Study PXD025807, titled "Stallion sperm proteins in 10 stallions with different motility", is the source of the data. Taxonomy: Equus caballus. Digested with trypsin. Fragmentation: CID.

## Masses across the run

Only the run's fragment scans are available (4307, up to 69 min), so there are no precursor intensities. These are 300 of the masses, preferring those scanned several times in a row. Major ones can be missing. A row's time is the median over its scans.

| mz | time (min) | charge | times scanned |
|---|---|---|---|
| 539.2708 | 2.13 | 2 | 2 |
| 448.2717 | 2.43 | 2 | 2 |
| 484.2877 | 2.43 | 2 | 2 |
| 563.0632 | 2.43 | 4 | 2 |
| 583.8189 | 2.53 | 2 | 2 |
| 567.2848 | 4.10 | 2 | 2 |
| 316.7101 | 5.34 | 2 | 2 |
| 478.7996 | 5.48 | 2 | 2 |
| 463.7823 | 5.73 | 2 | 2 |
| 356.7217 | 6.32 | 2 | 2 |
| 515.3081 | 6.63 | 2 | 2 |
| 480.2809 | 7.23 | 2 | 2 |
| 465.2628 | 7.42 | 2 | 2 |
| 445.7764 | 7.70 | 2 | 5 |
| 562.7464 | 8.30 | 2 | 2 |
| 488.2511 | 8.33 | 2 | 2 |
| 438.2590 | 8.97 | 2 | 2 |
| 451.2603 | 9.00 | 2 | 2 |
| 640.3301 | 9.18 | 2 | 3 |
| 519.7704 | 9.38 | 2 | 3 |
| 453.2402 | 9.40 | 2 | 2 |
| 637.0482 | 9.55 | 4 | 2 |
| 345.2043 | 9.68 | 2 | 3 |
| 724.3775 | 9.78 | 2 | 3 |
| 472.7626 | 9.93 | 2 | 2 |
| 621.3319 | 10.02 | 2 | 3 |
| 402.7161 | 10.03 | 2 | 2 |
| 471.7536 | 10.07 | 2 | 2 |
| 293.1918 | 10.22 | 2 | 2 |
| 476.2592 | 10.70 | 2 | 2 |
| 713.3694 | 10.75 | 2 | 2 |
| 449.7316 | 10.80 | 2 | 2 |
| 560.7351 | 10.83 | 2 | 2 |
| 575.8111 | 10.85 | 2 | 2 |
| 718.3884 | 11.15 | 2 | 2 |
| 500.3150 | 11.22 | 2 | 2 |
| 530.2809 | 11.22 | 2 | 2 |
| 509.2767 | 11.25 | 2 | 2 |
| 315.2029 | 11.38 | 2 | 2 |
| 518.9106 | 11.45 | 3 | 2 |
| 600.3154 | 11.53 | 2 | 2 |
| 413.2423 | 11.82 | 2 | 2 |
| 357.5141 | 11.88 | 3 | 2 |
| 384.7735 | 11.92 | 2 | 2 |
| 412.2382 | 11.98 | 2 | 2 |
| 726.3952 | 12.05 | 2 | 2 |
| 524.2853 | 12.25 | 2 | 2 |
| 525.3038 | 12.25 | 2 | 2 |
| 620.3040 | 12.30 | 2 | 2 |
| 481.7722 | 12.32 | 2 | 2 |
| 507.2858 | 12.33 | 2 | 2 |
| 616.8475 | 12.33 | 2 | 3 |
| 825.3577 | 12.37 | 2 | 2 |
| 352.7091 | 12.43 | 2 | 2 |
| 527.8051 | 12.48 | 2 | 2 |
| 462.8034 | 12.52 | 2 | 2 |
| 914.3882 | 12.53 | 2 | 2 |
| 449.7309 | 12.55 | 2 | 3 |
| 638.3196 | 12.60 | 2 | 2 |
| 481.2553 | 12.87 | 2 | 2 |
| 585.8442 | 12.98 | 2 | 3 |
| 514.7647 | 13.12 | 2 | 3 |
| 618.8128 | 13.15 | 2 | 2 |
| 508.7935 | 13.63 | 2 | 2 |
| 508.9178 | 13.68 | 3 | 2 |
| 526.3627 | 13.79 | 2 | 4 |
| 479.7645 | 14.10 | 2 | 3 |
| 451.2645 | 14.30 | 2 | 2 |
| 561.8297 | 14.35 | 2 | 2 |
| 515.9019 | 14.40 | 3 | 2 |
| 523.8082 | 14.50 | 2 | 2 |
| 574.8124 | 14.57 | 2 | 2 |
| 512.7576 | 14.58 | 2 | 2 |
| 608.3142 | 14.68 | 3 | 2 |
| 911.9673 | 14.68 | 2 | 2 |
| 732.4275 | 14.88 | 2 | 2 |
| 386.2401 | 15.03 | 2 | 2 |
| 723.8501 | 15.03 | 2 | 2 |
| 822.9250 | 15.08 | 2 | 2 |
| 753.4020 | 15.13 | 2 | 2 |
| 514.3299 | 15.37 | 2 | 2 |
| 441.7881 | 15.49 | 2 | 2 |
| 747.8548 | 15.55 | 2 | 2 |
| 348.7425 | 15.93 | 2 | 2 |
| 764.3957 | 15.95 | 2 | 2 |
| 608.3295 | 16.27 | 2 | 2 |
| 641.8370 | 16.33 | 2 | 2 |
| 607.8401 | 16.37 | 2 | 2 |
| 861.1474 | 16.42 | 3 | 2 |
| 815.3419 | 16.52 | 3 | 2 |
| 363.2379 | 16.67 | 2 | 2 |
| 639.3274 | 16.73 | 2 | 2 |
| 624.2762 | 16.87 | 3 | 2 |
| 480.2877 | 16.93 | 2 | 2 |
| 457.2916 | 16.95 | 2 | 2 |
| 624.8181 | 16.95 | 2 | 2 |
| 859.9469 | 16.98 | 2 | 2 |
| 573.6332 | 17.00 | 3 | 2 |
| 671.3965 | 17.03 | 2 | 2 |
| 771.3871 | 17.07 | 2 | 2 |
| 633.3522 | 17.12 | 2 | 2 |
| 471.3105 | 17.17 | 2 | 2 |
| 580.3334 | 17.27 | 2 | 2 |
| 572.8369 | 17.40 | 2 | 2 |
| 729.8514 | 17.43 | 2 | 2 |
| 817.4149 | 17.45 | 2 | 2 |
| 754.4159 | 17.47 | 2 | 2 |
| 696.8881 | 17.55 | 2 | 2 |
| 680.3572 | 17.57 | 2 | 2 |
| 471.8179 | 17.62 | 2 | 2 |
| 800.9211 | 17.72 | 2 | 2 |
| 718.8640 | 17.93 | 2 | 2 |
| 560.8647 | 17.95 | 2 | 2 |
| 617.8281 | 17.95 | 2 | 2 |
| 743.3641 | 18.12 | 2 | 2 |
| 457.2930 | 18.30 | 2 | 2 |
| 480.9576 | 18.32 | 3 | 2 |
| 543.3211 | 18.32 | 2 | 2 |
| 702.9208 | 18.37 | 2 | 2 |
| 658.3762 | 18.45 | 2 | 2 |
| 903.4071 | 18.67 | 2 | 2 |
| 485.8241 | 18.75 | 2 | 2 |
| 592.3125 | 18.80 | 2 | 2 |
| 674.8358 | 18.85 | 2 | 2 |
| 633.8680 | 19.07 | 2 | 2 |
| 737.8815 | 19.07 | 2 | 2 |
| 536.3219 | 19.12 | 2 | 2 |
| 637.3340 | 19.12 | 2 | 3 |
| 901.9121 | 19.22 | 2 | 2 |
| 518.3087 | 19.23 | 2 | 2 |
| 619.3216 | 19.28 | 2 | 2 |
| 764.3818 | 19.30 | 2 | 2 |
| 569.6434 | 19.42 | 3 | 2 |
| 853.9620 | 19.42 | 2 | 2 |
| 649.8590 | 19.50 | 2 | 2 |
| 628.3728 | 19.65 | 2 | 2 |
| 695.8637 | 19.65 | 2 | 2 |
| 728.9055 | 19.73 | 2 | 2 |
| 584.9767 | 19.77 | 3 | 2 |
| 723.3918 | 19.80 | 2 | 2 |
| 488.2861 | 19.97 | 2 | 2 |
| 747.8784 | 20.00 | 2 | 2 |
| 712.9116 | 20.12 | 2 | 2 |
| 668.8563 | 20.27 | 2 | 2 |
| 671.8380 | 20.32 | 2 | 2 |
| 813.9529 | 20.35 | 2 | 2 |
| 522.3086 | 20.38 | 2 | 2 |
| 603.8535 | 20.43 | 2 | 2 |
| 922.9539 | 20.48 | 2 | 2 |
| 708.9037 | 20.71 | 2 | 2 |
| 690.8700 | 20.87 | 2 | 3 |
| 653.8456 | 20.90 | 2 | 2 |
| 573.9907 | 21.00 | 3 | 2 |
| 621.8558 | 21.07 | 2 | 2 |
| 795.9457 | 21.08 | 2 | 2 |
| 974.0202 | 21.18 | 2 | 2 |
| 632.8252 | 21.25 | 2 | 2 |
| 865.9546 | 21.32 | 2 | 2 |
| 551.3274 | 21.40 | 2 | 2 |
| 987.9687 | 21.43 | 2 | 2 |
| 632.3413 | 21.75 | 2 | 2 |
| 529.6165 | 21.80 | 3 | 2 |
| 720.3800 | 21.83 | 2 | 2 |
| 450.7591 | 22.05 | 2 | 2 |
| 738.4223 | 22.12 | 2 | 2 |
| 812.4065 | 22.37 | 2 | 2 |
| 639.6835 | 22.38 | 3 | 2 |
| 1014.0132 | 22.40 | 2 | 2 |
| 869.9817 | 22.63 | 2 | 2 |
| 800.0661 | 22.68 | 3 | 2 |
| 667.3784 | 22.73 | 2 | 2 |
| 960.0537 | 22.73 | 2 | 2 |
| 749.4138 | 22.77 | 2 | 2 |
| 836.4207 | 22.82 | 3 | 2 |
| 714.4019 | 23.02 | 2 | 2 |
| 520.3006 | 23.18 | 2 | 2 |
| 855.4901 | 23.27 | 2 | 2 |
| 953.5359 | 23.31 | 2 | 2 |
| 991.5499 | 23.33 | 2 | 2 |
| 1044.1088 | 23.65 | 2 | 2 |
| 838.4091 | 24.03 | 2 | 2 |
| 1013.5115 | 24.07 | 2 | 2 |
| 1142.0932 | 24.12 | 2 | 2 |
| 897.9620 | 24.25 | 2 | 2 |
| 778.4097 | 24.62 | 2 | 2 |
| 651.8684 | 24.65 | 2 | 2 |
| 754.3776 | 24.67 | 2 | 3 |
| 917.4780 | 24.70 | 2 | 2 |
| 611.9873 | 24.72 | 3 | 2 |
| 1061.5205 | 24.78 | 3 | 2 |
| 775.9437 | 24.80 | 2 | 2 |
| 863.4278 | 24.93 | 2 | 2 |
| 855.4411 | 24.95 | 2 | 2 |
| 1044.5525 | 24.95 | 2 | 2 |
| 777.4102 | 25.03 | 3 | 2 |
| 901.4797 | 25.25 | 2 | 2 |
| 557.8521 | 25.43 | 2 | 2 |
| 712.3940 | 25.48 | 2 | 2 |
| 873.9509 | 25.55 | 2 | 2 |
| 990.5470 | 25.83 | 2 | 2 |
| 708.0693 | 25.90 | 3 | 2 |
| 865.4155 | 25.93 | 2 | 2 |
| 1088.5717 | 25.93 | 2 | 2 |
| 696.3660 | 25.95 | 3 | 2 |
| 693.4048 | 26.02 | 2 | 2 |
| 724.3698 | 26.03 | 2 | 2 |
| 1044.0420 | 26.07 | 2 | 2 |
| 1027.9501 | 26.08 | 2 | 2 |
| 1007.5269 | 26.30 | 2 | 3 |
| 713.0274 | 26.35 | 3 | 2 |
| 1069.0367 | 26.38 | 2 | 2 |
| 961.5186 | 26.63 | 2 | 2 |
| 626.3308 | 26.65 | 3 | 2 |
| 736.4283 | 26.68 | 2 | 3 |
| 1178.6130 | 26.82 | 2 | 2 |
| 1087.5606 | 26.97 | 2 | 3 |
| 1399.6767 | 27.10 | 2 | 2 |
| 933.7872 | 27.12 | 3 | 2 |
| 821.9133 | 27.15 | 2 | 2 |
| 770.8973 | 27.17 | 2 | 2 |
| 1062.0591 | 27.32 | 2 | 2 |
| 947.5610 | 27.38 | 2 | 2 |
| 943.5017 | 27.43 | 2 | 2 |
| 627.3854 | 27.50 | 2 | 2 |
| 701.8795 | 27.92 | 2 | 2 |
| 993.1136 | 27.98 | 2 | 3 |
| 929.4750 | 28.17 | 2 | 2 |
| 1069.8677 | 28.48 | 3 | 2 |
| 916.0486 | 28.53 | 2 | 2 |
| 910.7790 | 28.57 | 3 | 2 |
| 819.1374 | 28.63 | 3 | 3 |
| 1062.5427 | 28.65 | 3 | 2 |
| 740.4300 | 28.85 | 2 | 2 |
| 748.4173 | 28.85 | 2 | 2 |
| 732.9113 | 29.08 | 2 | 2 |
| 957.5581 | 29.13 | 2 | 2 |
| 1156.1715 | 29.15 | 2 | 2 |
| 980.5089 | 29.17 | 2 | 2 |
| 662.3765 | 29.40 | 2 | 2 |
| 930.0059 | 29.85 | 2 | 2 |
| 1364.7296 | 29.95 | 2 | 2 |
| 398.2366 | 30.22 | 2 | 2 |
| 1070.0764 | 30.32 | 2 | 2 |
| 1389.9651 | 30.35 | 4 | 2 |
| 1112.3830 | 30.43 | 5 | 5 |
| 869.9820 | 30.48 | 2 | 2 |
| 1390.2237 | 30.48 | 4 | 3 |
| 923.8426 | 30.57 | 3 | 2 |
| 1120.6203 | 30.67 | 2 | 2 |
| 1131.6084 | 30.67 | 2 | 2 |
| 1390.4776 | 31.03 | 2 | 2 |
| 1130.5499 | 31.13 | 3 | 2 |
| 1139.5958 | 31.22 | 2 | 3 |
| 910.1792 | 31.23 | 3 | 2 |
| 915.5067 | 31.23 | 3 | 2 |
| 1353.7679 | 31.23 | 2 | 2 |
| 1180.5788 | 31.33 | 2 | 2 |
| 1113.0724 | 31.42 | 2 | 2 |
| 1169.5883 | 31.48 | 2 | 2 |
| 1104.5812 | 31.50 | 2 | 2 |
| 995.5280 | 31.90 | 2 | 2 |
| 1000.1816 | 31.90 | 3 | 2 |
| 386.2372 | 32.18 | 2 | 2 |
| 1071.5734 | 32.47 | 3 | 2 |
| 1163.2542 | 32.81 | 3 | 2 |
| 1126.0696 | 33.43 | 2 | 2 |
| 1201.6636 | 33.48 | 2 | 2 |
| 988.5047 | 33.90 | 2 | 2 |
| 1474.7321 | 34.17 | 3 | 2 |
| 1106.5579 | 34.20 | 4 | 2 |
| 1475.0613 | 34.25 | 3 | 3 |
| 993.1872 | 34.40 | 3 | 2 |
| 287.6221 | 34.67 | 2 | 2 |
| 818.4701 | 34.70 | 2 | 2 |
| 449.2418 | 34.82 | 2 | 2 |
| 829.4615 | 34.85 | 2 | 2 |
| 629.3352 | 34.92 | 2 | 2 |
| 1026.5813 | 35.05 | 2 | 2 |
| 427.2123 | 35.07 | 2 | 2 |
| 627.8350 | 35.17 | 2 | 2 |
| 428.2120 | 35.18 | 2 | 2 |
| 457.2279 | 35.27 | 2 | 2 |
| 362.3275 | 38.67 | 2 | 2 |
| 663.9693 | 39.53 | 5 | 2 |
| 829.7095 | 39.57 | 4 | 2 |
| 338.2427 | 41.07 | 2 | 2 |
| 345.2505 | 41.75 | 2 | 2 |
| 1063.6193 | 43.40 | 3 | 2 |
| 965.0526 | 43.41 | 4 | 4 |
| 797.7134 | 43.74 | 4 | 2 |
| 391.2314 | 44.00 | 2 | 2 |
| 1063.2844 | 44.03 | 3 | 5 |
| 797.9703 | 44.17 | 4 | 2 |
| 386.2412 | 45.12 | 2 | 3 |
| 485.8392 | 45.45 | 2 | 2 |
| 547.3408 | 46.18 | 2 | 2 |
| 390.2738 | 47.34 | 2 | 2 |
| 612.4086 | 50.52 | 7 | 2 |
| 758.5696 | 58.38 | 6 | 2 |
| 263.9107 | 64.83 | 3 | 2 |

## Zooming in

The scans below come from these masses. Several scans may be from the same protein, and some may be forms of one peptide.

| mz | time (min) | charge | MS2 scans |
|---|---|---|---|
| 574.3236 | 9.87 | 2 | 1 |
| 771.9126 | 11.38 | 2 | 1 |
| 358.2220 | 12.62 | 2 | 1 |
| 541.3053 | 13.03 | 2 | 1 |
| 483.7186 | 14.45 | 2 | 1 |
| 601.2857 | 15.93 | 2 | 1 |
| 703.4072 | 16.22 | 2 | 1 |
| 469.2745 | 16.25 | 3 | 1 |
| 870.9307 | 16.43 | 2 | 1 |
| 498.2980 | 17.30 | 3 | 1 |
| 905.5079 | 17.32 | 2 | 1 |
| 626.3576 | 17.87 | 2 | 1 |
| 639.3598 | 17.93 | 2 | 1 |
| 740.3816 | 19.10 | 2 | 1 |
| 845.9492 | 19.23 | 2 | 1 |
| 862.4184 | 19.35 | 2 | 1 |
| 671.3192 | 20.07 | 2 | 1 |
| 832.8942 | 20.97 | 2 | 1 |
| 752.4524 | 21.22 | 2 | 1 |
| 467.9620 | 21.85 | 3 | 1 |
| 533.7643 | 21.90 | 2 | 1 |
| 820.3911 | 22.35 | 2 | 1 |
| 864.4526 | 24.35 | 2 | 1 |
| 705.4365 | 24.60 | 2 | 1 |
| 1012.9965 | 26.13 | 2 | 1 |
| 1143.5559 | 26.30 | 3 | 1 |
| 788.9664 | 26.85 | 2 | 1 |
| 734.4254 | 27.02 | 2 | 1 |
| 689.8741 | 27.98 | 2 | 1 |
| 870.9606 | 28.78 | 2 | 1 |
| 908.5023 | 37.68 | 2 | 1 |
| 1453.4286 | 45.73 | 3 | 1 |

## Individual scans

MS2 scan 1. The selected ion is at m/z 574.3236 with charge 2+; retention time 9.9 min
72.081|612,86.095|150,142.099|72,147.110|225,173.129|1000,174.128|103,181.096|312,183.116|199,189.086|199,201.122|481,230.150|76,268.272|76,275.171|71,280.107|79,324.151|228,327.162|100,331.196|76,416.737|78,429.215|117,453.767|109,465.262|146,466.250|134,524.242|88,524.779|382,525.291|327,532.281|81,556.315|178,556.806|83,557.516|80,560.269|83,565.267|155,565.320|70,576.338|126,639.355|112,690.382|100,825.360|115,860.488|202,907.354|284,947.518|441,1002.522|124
Suggested sequence: VTSGLNSTIQK
P(correct): 0.99
From: Serine/threonine-protein phosphatase (PPP1CC, A0A9L0SLC8)
Peak labels:
| m/z | ion |
|---|---|
| 173.129 | a2 |
| 72.081 | imm(V) |
| 201.122 | b2 |
| 947.518 | y9 |
| 524.779 | y10++ |
| 147.110 | y1 |
| 860.488 | y8 |
| 183.116 | b2-H2O |
| 189.086 | int. TS |
| 86.095 | imm(L/I) |
| 465.262 | y9-H2O++ |
| 576.338 | y5 |
| 690.382 | y6 |
| 327.162 | b4-H2O |
| 275.171 | y2 |
| 565.320 | prec-H2O++ |

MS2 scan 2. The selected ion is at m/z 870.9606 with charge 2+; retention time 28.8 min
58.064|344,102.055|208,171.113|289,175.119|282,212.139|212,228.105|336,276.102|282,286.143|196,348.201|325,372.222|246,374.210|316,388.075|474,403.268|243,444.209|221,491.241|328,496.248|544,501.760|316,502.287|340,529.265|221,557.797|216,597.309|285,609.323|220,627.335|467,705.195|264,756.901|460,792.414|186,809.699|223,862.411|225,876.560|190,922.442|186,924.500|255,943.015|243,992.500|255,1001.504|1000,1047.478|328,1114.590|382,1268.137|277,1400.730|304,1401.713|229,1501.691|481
Suggested sequence: DLLDAVLPHLYNETK
P(correct): 0.90
From: Cullin associated and neddylation dissociated 1 (CAND1, F7BH96)
Peak labels:
| m/z | ion |
|---|---|
| 1001.504 | y8 |
| 627.335 | b6 |
| 756.901 | y13++ |
| 1114.590 | y9 |
| 491.241 | y4 |
| 348.201 | int. LPH |
| 609.323 | b6-H2O |
| 557.797 | y9++ |
| 102.055 | imm(E) |

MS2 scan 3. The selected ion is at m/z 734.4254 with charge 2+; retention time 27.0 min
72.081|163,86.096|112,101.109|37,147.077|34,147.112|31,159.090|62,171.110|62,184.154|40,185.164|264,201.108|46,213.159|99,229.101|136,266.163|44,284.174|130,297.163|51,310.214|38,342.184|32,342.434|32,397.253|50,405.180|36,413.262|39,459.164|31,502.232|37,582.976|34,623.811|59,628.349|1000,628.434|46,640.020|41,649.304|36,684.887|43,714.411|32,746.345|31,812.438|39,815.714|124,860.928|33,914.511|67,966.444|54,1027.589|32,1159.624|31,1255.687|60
Suggested sequence: VIPMLQEFIIHK
P(correct): 0.99
From: Dynein axonemal heavy chain 7 (DNAH7, A0A9L0RNP3)
Peak labels:
| m/z | ion |
|---|---|
| 628.349 | y10++ |
| 185.164 | a2 |
| 72.081 | imm(V) |
| 229.101 | int. PM |
| 284.174 | y2 |
| 86.096 | imm(L/I) |
| 213.159 | b2 |
| 914.511 | y7 |
| 1255.687 | y10 |
| 397.253 | y3 |
| 266.163 | y2-H2O |
| 684.887 | y11++ |
| 310.214 | b3 |
| 502.232 | int. MLQE |
| 101.109 | imm(K) |
| 1027.589 | y8 |
| 342.184 | int. IPM |
| 147.112 | y1 |

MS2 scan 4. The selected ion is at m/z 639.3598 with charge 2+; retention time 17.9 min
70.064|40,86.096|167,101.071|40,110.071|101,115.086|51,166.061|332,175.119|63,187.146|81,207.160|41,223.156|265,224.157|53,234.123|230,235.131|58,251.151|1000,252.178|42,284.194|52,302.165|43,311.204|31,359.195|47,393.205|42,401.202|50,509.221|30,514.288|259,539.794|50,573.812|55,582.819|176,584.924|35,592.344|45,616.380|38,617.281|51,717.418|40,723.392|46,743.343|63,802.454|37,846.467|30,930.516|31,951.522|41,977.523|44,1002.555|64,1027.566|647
Suggested sequence: IHPQTVIAGWR
P(correct): 0.99
From: T-complex protein 1 subunit beta (CCT2, A0A3Q2GXR2)
Peak labels:
| m/z | ion |
|---|---|
| 251.151 | b2 |
| 1027.566 | y9 |
| 223.156 | a2 |
| 514.288 | y9++ |
| 582.819 | y10++ |
| 86.096 | imm(L/I) |
| 110.071 | imm(H) |
| 175.119 | y1 |
| 573.812 | y10-H2O++ |
| 101.071 | imm(Q) |
| 70.064 | imm(P) |
| 802.454 | y7 |
| 930.516 | y8 |

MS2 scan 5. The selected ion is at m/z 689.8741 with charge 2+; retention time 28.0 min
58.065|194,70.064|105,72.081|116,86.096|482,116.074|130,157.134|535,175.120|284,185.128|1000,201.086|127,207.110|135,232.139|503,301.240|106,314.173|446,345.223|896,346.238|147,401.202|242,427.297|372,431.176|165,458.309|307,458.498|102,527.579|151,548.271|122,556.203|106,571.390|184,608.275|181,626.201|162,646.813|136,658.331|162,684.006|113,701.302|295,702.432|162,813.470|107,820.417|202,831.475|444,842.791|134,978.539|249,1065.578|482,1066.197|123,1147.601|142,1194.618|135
Suggested sequence: LAESFEMLILGR
P(correct): 0.99
From: Solute carrier family 2, facilitated glucose transporter member 3 (SLC2A3, A0A9L0RYT5)
Peak labels:
| m/z | ion |
|---|---|
| 185.128 | b2 |
| 345.223 | y3 |
| 157.134 | a2 |
| 232.139 | y2 |
| 86.096 | imm(L/I) |
| 1065.578 | y9 |
| 314.173 | b3 |
| 831.475 | y7 |
| 458.309 | y4 |
| 175.120 | y1 |
| 978.539 | y8 |
| 401.202 | b4 |
| 571.390 | y5 |
| 702.432 | y6 |
| 1147.601 | b10 |
| 1194.618 | y10 |
| 201.086 | int. AE |
| 548.271 | b5 |
| 813.470 | y7-H2O |

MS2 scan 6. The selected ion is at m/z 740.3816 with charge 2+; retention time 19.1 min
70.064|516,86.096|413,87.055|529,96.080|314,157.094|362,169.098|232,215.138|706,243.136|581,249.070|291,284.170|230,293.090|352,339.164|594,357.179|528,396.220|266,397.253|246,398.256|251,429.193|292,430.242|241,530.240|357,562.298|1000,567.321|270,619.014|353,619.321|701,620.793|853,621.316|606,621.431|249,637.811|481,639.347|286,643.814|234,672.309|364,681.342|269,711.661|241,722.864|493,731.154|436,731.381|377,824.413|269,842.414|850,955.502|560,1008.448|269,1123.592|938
Suggested sequence: ELNPALGIDC[+57.0215]LHK
P(correct): 0.90
From: T-complex protein 1 subunit epsilon (CCT5, F6UH83)
Peak labels:
| m/z | ion |
|---|---|
| 562.298 | y10++ |
| 1123.592 | y10 |
| 842.414 | y7 |
| 215.138 | a2 |
| 619.321 | y11++ |
| 621.316 | b6-NH3 |
| 339.164 | b3-H2O |
| 243.136 | b2 |
| 955.502 | y8 |
| 87.055 | imm(N) |
| 357.179 | b3 |
| 70.064 | imm(P) |
| 86.096 | imm(L/I) |
| 731.381 | prec-H2O++ |
| 672.309 | y5 |
| 824.413 | y7-H2O |
| 396.220 | int. LNPA |
| 397.253 | y3 |
| 169.098 | int. PA |
| 284.170 | y2 |

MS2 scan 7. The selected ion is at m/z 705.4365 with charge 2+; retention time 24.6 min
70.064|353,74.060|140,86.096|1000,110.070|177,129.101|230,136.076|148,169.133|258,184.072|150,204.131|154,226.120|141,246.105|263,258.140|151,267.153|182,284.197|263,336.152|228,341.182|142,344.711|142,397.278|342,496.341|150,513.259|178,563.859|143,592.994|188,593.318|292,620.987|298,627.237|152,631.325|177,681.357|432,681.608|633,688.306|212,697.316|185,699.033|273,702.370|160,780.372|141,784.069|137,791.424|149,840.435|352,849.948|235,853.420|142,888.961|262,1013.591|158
Suggested sequence: GLLIVNTLPWKR
P(correct): 0.90
From: alpha-mannosidase (MAN2C1, F6YTG8)
Peak labels:
| m/z | ion |
|---|---|
| 86.096 | imm(L/I) |
| 70.064 | imm(P) |
| 397.278 | b4 |
| 284.197 | b3 |
| 1013.591 | y8 |
| 496.341 | b5 |
| 74.060 | imm(T) |

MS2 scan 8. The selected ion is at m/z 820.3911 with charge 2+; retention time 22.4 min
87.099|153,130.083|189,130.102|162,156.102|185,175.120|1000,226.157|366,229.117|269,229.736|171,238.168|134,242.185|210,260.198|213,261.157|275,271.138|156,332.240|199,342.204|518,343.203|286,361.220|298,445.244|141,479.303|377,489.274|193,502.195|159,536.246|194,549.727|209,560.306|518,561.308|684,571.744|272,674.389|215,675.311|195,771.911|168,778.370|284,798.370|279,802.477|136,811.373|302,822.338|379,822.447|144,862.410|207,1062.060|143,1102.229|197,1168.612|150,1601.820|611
Suggested sequence: no peptide assigned

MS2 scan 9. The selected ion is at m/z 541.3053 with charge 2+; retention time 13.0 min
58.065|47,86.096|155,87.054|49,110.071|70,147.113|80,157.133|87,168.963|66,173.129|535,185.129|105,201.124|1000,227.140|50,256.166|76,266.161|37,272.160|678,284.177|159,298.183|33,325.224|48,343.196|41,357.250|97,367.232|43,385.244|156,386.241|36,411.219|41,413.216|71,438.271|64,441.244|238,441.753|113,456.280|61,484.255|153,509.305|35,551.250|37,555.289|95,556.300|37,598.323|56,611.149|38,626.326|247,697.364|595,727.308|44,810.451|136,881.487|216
Suggested sequence: SLALAAAAEHK
P(correct): 0.99
From: Sperm equatorial segment protein 1 (SPESP1, A0A3Q2HFA8)
Peak labels:
| m/z | ion |
|---|---|
| 201.124 | b2 |
| 272.160 | b3 |
| 697.364 | y7 |
| 173.129 | a2 |
| 626.326 | y6 |
| 441.244 | y9++ |
| 881.487 | y9 |
| 284.177 | y2 |
| 385.244 | b4 |
| 86.096 | imm(L/I) |
| 484.255 | y4 |
| 810.451 | y8 |
| 185.129 | int. LA |
| 357.250 | a4 |
| 555.289 | y5 |
| 157.133 | int. LA-CO |
| 147.113 | y1 |
| 256.166 | int. ALA |
| 413.216 | y3 |
| 110.071 | imm(H) |
| 438.271 | b5-H2O |
| 456.280 | b5 |
| 367.232 | b4-H2O |
| 266.161 | y2-H2O |
| 509.305 | b6-H2O |

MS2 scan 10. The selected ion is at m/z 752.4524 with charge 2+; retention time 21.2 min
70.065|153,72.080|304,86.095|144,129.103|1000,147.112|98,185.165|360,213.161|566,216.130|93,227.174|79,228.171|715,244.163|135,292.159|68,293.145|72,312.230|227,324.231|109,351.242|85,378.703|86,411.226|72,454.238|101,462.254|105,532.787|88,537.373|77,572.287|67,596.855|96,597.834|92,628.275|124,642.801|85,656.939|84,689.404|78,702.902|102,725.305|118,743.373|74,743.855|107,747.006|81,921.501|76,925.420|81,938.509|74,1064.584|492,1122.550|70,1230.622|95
Suggested sequence: VIVKPLLLGC[+57.0215]TYK
P(correct): 0.99
From: Zonadhesin (ZAN, A0A9L0S0J2)
Peak labels:
| m/z | ion |
|---|---|
| 129.103 | y1-H2O |
| 228.171 | int. VK |
| 213.161 | b2 |
| 1064.584 | y9 |
| 185.165 | a2 |
| 72.080 | imm(V) |
| 312.230 | b3 |
| 70.065 | imm(P) |
| 86.095 | imm(L/I) |
| 628.275 | y5 |
| 324.231 | int. PLL |
| 147.112 | y1 |
| 532.787 | y9++ |
| 227.174 | int. LL |
| 537.373 | b5 |
| 411.226 | y3 |
| 293.145 | y2-NH3 |

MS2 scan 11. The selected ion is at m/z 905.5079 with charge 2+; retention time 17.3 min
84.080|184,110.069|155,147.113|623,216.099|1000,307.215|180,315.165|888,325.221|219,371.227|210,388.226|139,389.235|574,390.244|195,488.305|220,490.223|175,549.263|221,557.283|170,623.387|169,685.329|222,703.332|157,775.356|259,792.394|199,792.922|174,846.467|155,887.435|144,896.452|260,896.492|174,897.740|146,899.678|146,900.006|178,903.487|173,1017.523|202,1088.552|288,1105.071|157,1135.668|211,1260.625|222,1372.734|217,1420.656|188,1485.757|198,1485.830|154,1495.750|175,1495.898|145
Suggested sequence: KPVLGQAGTLAVGTEGGVR
P(correct): 0.90
From: alpha-mannosidase (MAN2C1, F6YTG8)
Peak labels:
| m/z | ion |
|---|---|
| 325.221 | b3 |
| 1372.734 | y15 |
| 1135.668 | b12 |
| 84.080 | imm(K-NH3) |
| 307.215 | b3-H2O |
| 896.492 | prec-H2O++ |
| 623.387 | b6 |
| 1485.830 | y16 |
| 388.226 | y4 |

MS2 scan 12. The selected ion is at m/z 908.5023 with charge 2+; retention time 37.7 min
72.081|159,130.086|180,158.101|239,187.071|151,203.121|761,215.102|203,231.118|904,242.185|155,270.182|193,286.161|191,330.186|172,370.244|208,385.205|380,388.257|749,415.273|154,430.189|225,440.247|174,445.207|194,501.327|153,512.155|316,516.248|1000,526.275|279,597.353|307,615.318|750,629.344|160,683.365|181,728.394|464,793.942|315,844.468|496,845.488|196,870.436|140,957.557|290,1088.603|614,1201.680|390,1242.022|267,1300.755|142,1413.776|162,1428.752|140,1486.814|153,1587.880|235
Suggested sequence: MVVDAVIMLDDLLQLK
P(correct): 0.99
From: T-complex protein 1 subunit eta (CCT7, A0A9L0R3C5)
Peak labels:
| m/z | ion |
|---|---|
| 516.248 | b5 |
| 231.118 | b2 |
| 203.121 | a2 |
| 615.318 | b6 |
| 388.257 | y3 |
| 1088.603 | y9 |
| 844.468 | y7 |
| 728.394 | b7 |
| 1201.680 | y10 |
| 385.205 | int. VVDA |
| 957.557 | y8 |
| 370.244 | y3-H2O |
| 215.102 | int. VD |
| 445.207 | b4 |
| 130.086 | y1-NH3 |
| 330.186 | b3 |
| 72.081 | imm(V) |
| 242.185 | y2-H2O |
| 1486.814 | y13 |
| 187.071 | int. DA |
| 1300.755 | y11 |
| 1428.752 | b13 |

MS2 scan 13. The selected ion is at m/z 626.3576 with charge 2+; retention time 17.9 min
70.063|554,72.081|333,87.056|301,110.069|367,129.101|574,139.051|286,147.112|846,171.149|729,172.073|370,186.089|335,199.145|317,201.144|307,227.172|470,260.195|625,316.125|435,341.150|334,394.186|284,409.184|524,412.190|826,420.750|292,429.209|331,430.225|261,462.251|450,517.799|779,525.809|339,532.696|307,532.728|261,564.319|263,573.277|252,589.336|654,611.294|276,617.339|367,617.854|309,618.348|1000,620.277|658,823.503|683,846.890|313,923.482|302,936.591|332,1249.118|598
Suggested sequence: GSGNLEAIHIIK
P(correct): 0.90
From: T-complex protein 1 subunit beta (CCT2, A0A3Q2GXR2)
Peak labels:
| m/z | ion |
|---|---|
| 147.112 | y1 |
| 823.503 | y7 |
| 589.336 | y11-NH3++ |
| 260.195 | y2 |
| 129.101 | y1-H2O |
| 316.125 | b4 |
| 110.069 | imm(H) |
| 936.591 | y8 |
| 429.209 | b5 |
| 87.056 | imm(N) |

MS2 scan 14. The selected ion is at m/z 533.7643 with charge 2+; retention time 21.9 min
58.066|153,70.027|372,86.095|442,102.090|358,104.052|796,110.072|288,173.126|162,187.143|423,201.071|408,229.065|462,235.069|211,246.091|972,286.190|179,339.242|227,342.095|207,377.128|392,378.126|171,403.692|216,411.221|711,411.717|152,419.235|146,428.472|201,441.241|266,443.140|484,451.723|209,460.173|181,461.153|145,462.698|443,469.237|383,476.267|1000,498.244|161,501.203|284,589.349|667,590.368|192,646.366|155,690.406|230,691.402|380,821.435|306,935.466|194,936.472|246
Suggested sequence: MNMTLGLMR
P(correct): 0.99
From: Coiled-coil domain containing 105 (CCDC105, A0A3Q2HKU9)
Peak labels:
| m/z | ion |
|---|---|
| 476.267 | y4 |
| 246.091 | b2 |
| 104.052 | imm(M) |
| 411.221 | y7++ |
| 589.349 | y5 |
| 229.065 | b2-NH3 |
| 86.095 | imm(L/I) |
| 377.128 | b3 |
| 821.435 | y7 |
| 690.406 | y6 |
| 935.466 | y8 |
| 460.173 | b4-H2O |
| 461.153 | b4-NH3 |

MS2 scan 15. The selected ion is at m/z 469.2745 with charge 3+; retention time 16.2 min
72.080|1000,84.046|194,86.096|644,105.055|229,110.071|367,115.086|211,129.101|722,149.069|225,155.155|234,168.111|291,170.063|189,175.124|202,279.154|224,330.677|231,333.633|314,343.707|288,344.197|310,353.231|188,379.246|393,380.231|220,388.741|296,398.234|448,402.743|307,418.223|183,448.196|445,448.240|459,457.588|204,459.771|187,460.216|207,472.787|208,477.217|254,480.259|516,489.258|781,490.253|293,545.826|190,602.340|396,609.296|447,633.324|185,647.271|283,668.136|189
Suggested sequence: KIHPQTVIAGWR
P(correct): 0.90
From: T-complex protein 1 subunit beta (CCT2, A0A3Q2GXR2)
Peak labels:
| m/z | ion |
|---|---|
| 72.080 | imm(V) |
| 489.258 | y4 |
| 86.096 | imm(L/I) |
| 602.340 | y5 |
| 379.246 | b3 |
| 110.071 | imm(H) |
| 344.197 | b6-H2O++ |
| 402.743 | b7++ |
| 84.046 | imm(Q-NH3) |
| 418.223 | y3 |

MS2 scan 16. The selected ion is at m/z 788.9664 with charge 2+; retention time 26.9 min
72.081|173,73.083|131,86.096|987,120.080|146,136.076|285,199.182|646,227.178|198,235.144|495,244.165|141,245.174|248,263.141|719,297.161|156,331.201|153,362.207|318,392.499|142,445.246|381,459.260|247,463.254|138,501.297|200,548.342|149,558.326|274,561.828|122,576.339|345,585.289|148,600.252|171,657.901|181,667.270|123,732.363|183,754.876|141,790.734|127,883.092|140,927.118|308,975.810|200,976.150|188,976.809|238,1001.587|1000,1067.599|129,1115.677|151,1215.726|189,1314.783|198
Suggested sequence: VYVTLPDTTITLLK
P(correct): 0.90
From: Zonadhesin (ZAN, A0A9L0S0J2)
Peak labels:
| m/z | ion |
|---|---|
| 1001.587 | y9 |
| 86.096 | imm(L/I) |
| 263.141 | b2 |
| 235.144 | a2 |
| 445.246 | b4-H2O |
| 576.339 | b5 |
| 362.207 | b3 |
| 136.076 | imm(Y) |
| 558.326 | b5-H2O |
| 501.297 | y9++ |
| 1314.783 | y12 |
| 1215.726 | y11 |
| 657.901 | y12++ |
| 72.081 | imm(V) |
| 548.342 | a5 |
| 463.254 | b4 |

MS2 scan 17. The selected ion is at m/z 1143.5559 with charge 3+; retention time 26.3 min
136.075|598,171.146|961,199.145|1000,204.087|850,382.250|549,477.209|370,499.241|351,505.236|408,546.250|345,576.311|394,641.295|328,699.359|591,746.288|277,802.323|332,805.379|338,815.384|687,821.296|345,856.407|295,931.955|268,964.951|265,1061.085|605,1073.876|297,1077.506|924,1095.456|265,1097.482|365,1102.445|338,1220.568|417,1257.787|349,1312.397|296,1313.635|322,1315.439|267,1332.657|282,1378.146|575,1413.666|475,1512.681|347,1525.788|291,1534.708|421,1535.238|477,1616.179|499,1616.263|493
Suggested sequence: VVYGGGAAEIAC[+57.0215]ALAVSQEADKC[+57.0215]PTLEQYAMR
P(correct): 0.60
From: T-complex protein 1 subunit epsilon (CCT5, F6UH83), if the peptide is right
Peak labels:
| m/z | ion |
|---|---|
| 199.145 | b2 |
| 171.146 | a2 |
| 1077.506 | y30+++ |
| 136.075 | imm(Y) |
| 856.407 | y14++ |
| 1332.657 | b14 |

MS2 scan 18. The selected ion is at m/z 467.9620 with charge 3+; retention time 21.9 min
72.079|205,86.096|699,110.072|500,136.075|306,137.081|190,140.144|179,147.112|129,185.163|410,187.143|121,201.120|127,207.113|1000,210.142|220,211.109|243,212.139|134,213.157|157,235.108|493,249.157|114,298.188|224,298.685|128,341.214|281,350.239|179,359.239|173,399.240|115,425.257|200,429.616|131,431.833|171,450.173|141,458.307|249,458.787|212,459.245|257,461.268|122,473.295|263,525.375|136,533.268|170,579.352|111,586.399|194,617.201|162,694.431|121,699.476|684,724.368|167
Suggested sequence: DLRPVLLHVAIR
P(correct): 0.90
From: Maestro heat like repeat family member 1 (MROH1, A0A9L0QY36)
Peak labels:
| m/z | ion |
|---|---|
| 86.096 | imm(L/I) |
| 110.072 | imm(H) |
| 458.307 | y4 |
| 211.109 | b2-H2O |
| 298.188 | y5++ |
| 72.079 | imm(V) |
| 359.239 | y3 |
| 429.616 | y11+++ |
| 201.120 | a2 |
| 694.431 | b6 |

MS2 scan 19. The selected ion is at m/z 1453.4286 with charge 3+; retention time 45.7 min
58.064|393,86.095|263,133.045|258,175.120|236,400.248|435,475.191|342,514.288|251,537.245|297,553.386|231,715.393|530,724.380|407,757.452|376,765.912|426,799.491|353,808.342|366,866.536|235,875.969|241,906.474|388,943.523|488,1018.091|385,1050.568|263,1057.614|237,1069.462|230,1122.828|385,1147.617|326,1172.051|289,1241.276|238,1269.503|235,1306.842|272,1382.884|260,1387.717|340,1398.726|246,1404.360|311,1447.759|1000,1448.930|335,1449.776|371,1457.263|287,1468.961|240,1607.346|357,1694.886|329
Suggested sequence: LAESFEMLILGRLIIGLFC[+57.0215]GLC[+57.0215]TGFVPMYIGEISPTALR
P(correct): 0.60
From: Solute carrier family 2, facilitated glucose transporter member 3 (SLC2A3, A0A9L0RYT5), if the peptide is right
Peak labels:
| m/z | ion |
|---|---|
| 1447.759 | y13 |
| 715.393 | y13-H2O++ |
| 943.523 | y9 |
| 724.380 | y13++ |
| 757.452 | y7 |
| 808.342 | b7 |
| 1147.617 | b10 |
| 86.095 | imm(L/I) |
| 133.045 | imm(C(cam)) |
| 875.969 | y16++ |
| 175.120 | y1 |

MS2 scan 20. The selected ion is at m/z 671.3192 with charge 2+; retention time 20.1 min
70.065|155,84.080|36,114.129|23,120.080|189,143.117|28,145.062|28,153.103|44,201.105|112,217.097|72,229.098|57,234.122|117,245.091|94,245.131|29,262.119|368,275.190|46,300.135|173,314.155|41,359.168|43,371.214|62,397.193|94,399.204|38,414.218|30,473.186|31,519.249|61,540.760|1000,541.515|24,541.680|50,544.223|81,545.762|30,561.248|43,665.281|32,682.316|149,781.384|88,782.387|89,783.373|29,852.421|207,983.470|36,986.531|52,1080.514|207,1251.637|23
Suggested sequence: FNPMAVYENTR
P(correct): 0.99
From: Lysozyme A (LYZL4, F6ZMI7)
Peak labels:
| m/z | ion |
|---|---|
| 540.760 | y9++ |
| 262.119 | b2 |
| 1080.514 | y9 |
| 852.421 | y7 |
| 120.080 | imm(F) |
| 70.065 | imm(P) |
| 682.316 | y5 |
| 234.122 | a2 |
| 201.105 | int. PM-CO |
| 245.091 | b2-NH3 |
| 782.387 | y6 13C |
| 781.384 | y6 |
| 544.223 | b5-NH3 |
| 519.249 | y4 |
| 229.098 | int. PM |
| 359.168 | b3 |
| 561.248 | b5 |
| 399.204 | int. PMAV |
| 983.470 | y8 |
| 665.281 | y5-NH3 |
| 473.186 | b4-NH3 |

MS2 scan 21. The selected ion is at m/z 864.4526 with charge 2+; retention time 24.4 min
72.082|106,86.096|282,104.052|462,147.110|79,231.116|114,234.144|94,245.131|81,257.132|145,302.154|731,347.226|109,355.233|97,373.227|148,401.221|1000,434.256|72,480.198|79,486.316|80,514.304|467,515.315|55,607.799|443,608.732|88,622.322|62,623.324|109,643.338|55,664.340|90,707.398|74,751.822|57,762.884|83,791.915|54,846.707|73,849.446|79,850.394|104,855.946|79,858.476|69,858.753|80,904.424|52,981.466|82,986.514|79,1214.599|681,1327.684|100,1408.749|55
Suggested sequence: GLMVIPMHNLGMSISK
P(correct): 0.99
From: ATP binding cassette subfamily A member 14 (ABCA14, F6UX18)
Peak labels:
| m/z | ion |
|---|---|
| 401.221 | b4 |
| 302.154 | b3 |
| 1214.599 | y11 |
| 514.304 | b5 |
| 104.052 | imm(M) |
| 607.799 | y11++ |
| 86.096 | imm(L/I) |
| 373.227 | a4 |
| 231.116 | int. MV |
| 347.226 | y3 |
| 72.082 | imm(V) |
| 1327.684 | y12 |
| 234.144 | y2 |
| 664.340 | y12++ |
| 245.131 | int. LM |
| 986.514 | y9 |
| 849.446 | y8 |
| 855.946 | prec-NH3++ |
| 147.110 | y1 |
| 480.198 | int. PMHN |
| 434.256 | y4 |
| 622.322 | y6 |
| 1408.749 | y13-H2O |

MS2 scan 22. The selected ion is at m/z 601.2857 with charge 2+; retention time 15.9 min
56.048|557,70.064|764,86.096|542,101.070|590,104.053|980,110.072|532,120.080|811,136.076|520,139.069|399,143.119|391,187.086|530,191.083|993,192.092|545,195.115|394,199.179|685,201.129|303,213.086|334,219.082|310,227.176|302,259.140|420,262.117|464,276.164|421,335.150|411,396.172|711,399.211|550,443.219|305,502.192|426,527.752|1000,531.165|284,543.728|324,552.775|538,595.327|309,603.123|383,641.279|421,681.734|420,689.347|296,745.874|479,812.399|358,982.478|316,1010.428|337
Suggested sequence: FNQEMYITR
P(correct): 0.95
From: Coiled-coil domain containing 105 (CCDC105, A0A3Q2HKU9)
Peak labels:
| m/z | ion |
|---|---|
| 527.752 | y8++ |
| 104.053 | imm(M) |
| 120.080 | imm(F) |
| 101.070 | imm(Q) |
| 86.096 | imm(L/I) |
| 136.076 | imm(Y) |
| 262.117 | b2 |
| 502.192 | b4-NH3 |
| 276.164 | y2 |
| 259.140 | y2-NH3 |
| 812.399 | y6 |
| 1010.428 | b8-NH3 |

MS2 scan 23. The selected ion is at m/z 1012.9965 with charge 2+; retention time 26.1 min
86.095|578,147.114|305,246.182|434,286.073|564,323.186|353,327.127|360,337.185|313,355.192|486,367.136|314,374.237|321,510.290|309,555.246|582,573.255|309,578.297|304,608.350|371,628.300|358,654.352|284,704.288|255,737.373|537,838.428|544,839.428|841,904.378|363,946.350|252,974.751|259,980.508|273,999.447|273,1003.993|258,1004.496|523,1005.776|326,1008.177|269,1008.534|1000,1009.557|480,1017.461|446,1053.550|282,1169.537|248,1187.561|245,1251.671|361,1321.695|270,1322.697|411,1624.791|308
Suggested sequence: EGTIGDMAELGITESFQVK
P(correct): 0.99
From: T-complex protein 1 subunit beta (CCT2, A0A3Q2GXR2)
Peak labels:
| m/z | ion |
|---|---|
| 1008.534 | y9 |
| 555.246 | b6-H2O |
| 86.095 | imm(L/I) |
| 838.428 | y7 |
| 737.373 | y6 |
| 1004.496 | prec-NH3++ |
| 1017.461 | b10 |
| 246.182 | y2 |
| 1322.697 | y12 13C |
| 608.350 | y5 |
| 904.378 | b9 |
| 374.237 | y3 |
| 573.255 | b6 |
| 1624.791 | y15 |
| 147.114 | y1 |
| 999.447 | b10-H2O |
| 1321.695 | y12 |
| 1003.993 | prec-H2O++ |
| 704.288 | b7 |
| 1169.537 | b12-H2O |
| 1187.561 | b12 |

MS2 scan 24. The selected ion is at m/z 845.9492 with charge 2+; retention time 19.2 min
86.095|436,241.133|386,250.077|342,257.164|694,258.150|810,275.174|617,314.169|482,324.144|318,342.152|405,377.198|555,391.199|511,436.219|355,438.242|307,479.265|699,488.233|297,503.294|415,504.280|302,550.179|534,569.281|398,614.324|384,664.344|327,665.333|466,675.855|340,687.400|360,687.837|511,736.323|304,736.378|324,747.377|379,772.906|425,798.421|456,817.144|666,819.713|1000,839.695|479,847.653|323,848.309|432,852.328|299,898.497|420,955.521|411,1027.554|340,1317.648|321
Suggested sequence: VLEHWAGPNLAEVQK
P(correct): 0.99
From: Protein Flattop (CFAP126, A0A9L0T0M4)
Peak labels:
| m/z | ion |
|---|---|
| 479.265 | b4 |
| 275.174 | y2 |
| 314.169 | int. LAE |
| 665.333 | b5 |
| 86.095 | imm(L/I) |
| 772.906 | b14++ |
| 898.497 | y8 |
| 955.521 | y9 |
| 687.400 | y6 |
| 736.378 | b6 |
| 1317.648 | b12 |

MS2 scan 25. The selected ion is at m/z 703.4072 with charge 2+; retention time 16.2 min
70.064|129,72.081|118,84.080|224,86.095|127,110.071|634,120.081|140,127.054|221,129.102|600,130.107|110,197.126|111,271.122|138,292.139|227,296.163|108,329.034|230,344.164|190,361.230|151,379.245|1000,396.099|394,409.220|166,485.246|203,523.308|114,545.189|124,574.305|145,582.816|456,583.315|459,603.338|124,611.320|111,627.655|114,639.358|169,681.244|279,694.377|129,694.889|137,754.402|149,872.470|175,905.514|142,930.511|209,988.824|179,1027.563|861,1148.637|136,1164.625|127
Compared with scan 4, the neutral mass is about 128.09 Da heavier. Recurring here: that scan's y8, y9 and y10++. Shifted by that mass: scan 4's b2 to 379.245 (b3 here).
Suggested sequence: KIHPQTVIAGWR
P(correct): 0.90
From: T-complex protein 1 subunit beta (CCT2, A0A3Q2GXR2)
Peak labels:
| m/z | ion |
|---|---|
| 379.245 | b3 |
| 1027.563 | y9 |
| 110.071 | imm(H) |
| 583.315 | y10++ 13C |
| 582.816 | y10++ |
| 84.080 | imm(K-NH3) |
| 930.511 | y8 |
| 639.358 | y11++ |
| 361.230 | b3-H2O |
| 574.305 | y10-NH3++ |
| 694.889 | prec-NH3++ |
| 70.064 | imm(P) |
| 1164.625 | y10 |
| 86.095 | imm(L/I) |
| 72.081 | imm(V) |
| 523.308 | b10++ |

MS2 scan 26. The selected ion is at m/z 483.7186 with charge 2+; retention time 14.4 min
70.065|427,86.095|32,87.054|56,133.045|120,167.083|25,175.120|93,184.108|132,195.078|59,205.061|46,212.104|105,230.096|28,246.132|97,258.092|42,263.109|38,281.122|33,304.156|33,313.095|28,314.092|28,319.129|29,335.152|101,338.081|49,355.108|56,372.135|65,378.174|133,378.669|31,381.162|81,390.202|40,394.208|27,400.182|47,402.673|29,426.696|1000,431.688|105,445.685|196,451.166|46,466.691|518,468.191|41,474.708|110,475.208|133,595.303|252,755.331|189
Suggested sequence: NPC[+57.0215]IFC[+57.0215]R
P(correct): 0.98
From: Kazal-like domain-containing protein (LOC102149479, A0A9L0S0X5)
Peak labels:
| m/z | ion |
|---|---|
| 426.696 | y6++ |
| 70.065 | imm(P) |
| 595.303 | y4 |
| 755.331 | y5 |
| 378.174 | y5++ |
| 475.208 | prec-NH3++ |
| 184.108 | a2 |
| 133.045 | imm(C(cam)) |
| 474.708 | prec-H2O++ |
| 212.104 | b2 |
| 335.152 | y2 |
| 175.120 | y1 |
| 372.135 | b3 |
| 195.078 | b2-NH3 |
| 87.054 | a1 |
| 355.108 | b3-NH3 |
| 258.092 | int. PC[+57.0215] |
| 468.191 | b4-NH3 |
| 86.095 | imm(L/I) |
| 230.096 | int. PC[+57.0215]-CO |

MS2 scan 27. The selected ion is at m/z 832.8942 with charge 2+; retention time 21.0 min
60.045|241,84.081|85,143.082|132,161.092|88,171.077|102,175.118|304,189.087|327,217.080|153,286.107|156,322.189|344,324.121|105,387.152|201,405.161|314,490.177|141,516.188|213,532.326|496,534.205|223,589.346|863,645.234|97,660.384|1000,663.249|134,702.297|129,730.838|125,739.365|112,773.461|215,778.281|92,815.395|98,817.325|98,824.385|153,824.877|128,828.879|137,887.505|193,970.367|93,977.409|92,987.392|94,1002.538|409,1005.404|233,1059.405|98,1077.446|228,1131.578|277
Suggested sequence: STDTEEDNIAGPLFR
P(correct): 0.99
From: Calcium-binding tyrosine phosphorylation-regulated protein (CABYR, A0A3Q2H8I8)
Peak labels:
| m/z | ion |
|---|---|
| 660.384 | y6 |
| 589.346 | y5 |
| 532.326 | y4 |
| 1002.538 | y9 |
| 322.189 | y2 |
| 189.087 | b2 |
| 405.161 | b4 |
| 175.118 | y1 |
| 1131.578 | y10 |
| 60.045 | a1 |
| 1005.404 | b9 |
| 534.205 | b5 |
| 773.461 | y7 |
| 516.188 | b5-H2O |
| 387.152 | b4-H2O |
| 887.505 | y8 |
| 286.107 | b3-H2O |
| 824.385 | prec-NH3++ |
| 663.249 | b6 |
| 171.077 | b2-H2O |
| 1059.405 | b10-NH3 |
| 645.234 | b6-H2O |
| 987.392 | b9-H2O |
| 778.281 | b7 |
| 977.409 | a9 |
| 161.092 | a2 |

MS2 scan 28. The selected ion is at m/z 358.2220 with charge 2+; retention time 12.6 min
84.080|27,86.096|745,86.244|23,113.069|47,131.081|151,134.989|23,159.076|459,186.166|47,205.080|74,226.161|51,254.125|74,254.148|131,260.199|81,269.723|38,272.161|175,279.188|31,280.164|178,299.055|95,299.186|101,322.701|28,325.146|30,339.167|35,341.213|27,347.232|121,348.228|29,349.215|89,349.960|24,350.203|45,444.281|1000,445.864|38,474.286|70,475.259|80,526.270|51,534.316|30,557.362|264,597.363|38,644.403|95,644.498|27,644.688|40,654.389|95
Suggested sequence: ASIPSIK
P(correct): 0.90
From: Phosphoglycerate kinase 2 (PGK2, Q8MIF7)
Peak labels:
| m/z | ion |
|---|---|
| 444.281 | y4 |
| 86.096 | imm(L/I) |
| 159.076 | b2 |
| 557.362 | y5 |
| 272.161 | b3 |
| 131.081 | a2 |
| 254.148 | b3-H2O |
| 347.232 | y3 |
| 644.403 | y6 |
| 349.215 | prec-H2O++ |
| 260.199 | y2 |
| 279.188 | y5++ |
| 322.701 | y6++ |
| 84.080 | imm(K-NH3) |

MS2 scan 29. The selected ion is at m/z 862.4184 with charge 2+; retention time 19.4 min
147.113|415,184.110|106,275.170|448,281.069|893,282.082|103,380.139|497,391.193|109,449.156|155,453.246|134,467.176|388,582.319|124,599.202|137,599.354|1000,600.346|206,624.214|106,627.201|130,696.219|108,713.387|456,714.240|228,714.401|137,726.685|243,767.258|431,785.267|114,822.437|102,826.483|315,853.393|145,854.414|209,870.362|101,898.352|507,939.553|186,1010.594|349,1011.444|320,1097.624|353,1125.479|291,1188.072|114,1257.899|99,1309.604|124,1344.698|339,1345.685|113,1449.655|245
Suggested sequence: C[+39.9949]HVSC[+57.0215]SALLNPNLQK
P(correct): 0.75
From: Lysozyme A (LYZL4, F6ZMI7), if the peptide is right
Peak labels:
| m/z | ion |
|---|---|
| 599.354 | y5 |
| 281.069 | b2 |
| 898.352 | b8 |
| 380.139 | b3 |
| 713.387 | y6 |
| 275.170 | y2 |
| 767.258 | b7-H2O |
| 147.113 | y1 |
| 467.176 | b4 |
| 1097.624 | y10 |
| 1010.594 | y9 |
| 1344.698 | y12 |
| 1011.444 | b9 |
| 826.483 | y7 |
| 1125.479 | b10 |
| 1449.655 | b13 |
| 714.240 | b6 |
| 939.553 | y8 |
| 449.156 | b4-H2O |
| 599.202 | a5 |
| 453.246 | int. PNLQ |
| 627.201 | b5 |
| 582.319 | y5-NH3 |
| 785.267 | b7 |
| 696.219 | b6-H2O |
| 870.362 | a8 |

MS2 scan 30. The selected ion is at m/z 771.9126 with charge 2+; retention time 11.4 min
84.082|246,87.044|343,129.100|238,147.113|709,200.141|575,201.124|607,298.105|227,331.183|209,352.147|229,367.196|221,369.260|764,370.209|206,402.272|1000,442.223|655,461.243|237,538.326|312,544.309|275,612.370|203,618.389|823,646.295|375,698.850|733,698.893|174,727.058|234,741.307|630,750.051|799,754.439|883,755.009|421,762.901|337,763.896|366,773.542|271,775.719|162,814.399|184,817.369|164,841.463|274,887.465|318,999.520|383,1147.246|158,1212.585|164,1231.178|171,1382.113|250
Suggested sequence: SLGSAKPAQLEENAK
P(correct): 0.90
From: Calcium-binding tyrosine phosphorylation-regulated protein (CABYR, A0A3Q2H8I8)
Peak labels:
| m/z | ion |
|---|---|
| 698.850 | b14++ |
| 147.113 | y1 |
| 201.124 | b2 |
| 200.141 | y2-H2O |
| 999.520 | y9 |
| 762.901 | prec-H2O++ |
| 544.309 | b6 |
| 84.082 | imm(K-NH3) |
| 461.243 | y4 |
| 814.399 | y7-NH3 |

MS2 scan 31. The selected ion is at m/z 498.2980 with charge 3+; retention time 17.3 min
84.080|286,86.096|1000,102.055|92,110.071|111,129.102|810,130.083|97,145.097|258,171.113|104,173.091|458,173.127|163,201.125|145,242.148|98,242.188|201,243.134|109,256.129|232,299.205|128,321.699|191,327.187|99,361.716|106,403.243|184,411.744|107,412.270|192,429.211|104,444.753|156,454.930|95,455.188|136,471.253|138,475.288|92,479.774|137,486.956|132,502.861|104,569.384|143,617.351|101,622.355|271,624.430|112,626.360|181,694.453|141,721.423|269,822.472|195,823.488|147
Suggested sequence: LKGSGNLEAIHIIK
P(correct): 0.90
From: T-complex protein 1 subunit beta (CCT2, A0A3Q2GXR2)
Peak labels:
| m/z | ion |
|---|---|
| 86.096 | imm(L/I) |
| 129.102 | y1-H2O |
| 84.080 | imm(K-NH3) |
| 242.188 | b2 |
| 403.243 | y7-H2O++ |
| 626.360 | y12++ |
| 823.488 | y7 |
| 694.453 | y6 |
| 299.205 | b3 |
| 110.071 | imm(H) |
| 617.351 | b12++ |
| 327.187 | b7-NH3++ |
| 102.055 | imm(E) |

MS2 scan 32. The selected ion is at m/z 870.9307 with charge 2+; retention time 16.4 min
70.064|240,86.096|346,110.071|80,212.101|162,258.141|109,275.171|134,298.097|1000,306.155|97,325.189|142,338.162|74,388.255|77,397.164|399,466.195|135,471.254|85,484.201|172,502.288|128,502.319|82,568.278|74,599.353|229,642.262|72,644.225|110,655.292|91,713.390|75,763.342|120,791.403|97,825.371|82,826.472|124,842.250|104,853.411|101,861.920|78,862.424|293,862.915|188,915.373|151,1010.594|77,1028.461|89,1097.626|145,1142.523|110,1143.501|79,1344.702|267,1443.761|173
Suggested sequence: C[+57.0215]HVSC[+57.0215]SALLNPNLQK
P(correct): 0.99
From: Lysozyme A (LYZL4, F6ZMI7)
Peak labels:
| m/z | ion |
|---|---|
| 298.097 | b2 |
| 397.164 | b3 |
| 86.096 | imm(L/I) |
| 862.424 | prec-NH3++ |
| 1344.702 | y12 |
| 70.064 | imm(P) |
| 599.353 | y5 |
| 1443.761 | y13 |
| 484.201 | b4 |
| 212.101 | int. NP |
| 915.373 | b8 |
| 1097.626 | y10 |
| 275.171 | y2 |
| 826.472 | y7 |
| 1142.523 | b10 |
| 644.225 | b5 |
| 258.141 | y2-NH3 |
| 1028.461 | b9 |
| 110.071 | imm(H) |
| 861.920 | prec-H2O++ |
| 1010.594 | y9 |
| 388.255 | y3 |
| 713.390 | y6 |

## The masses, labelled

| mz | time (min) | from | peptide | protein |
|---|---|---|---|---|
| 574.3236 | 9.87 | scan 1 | VTSGLNSTIQK | PPP1CC |
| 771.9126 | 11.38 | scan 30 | SLGSAKPAQLEENAK | CABYR |
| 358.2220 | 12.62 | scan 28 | ASIPSIK | PGK2 |
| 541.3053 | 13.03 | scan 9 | SLALAAAAEHK | SPESP1 |
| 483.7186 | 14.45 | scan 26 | NPC[+57.0215]IFC[+57.0215]R | Kazal-like domain-containing protein (A0A9L0S0X5) |
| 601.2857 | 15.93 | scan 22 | FNQEMYITR | CCDC105 |
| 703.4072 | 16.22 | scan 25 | KIHPQTVIAGWR | CCT2 |
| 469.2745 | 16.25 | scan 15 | KIHPQTVIAGWR | CCT2 |
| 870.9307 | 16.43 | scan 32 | C[+57.0215]HVSC[+57.0215]SALLNPNLQK | LYZL4 |
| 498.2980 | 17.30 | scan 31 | LKGSGNLEAIHIIK | CCT2 |
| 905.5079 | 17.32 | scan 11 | KPVLGQAGTLAVGTEGGVR | MAN2C1 |
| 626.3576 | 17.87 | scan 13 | GSGNLEAIHIIK | CCT2 |
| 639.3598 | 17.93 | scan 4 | IHPQTVIAGWR | CCT2 |
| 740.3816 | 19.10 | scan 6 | ELNPALGIDC[+57.0215]LHK | CCT5 |
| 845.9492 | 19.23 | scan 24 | VLEHWAGPNLAEVQK | CFAP126 |
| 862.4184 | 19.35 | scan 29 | C[+39.9949]HVSC[+57.0215]SALLNPNLQK (uncertain) | LYZL4, if the peptide is right |
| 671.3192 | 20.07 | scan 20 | FNPMAVYENTR | LYZL4 |
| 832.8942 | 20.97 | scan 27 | STDTEEDNIAGPLFR | CABYR |
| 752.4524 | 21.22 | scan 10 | VIVKPLLLGC[+57.0215]TYK | ZAN |
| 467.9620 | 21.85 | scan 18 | DLRPVLLHVAIR | MROH1 |
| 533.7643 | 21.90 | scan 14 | MNMTLGLMR | CCDC105 |
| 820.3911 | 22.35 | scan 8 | unlabelled | - |
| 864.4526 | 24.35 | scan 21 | GLMVIPMHNLGMSISK | ABCA14 |
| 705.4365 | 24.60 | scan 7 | GLLIVNTLPWKR | MAN2C1 |
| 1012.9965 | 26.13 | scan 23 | EGTIGDMAELGITESFQVK | CCT2 |
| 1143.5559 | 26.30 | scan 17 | VVYGGGAAEIAC[+57.0215]ALAVSQEADKC[+57.0215]PTLEQYAMR (uncertain) | CCT5, if the peptide is right |
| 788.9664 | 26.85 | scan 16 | VYVTLPDTTITLLK | ZAN |
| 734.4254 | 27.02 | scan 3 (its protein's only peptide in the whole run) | VIPMLQEFIIHK | DNAH7 (rests on one peptide) |
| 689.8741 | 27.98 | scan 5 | LAESFEMLILGR | SLC2A3 |
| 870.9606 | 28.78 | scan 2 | DLLDAVLPHLYNETK | CAND1 |
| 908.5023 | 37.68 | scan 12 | MVVDAVIMLDDLLQLK | CCT7 |
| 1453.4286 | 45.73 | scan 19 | LAESFEMLILGRLIIGLFC[+57.0215]GLC[+57.0215]TGFVPMYIGEISPTALR (uncertain) | SLC2A3, if the peptide is right |

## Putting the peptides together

- Scans 4, 13, 15, 23, 25 and 31: 5 peptides of T-complex protein 1 subunit beta (CCT2, A0A3Q2GXR2). These scans cover residues 120-131, 190-203 and 482-500 of its 538 residues.
- Scans 7 and 11: 2 peptides of alpha-mannosidase (MAN2C1, F6YTG8). These scans cover residues 625-636 and 717-735 of its 1007 residues.
- Scans 10 and 16: 2 peptides of Zonadhesin (ZAN, A0A9L0S0J2). These scans cover residues 972-985 and 1913-1925 of its 2592 residues.
- Scans 14 and 22: 2 peptides of Coiled-coil domain containing 105 (CCDC105, A0A3Q2HKU9). These scans cover residues 400-408 and 417-425 of its 549 residues.
- Scans 20 and 32: 2 peptides of Lysozyme A (LYZL4, F6ZMI7). These scans cover residues 57-67 and 91-105 of its 145 residues. Scan 29 may belong here too.
- Scans 27 and 30: 2 peptides of Calcium-binding tyrosine phosphorylation-regulated protein (CABYR, A0A3Q2H8I8). These scans cover residues 103-117 and 353-367 of its 482 residues.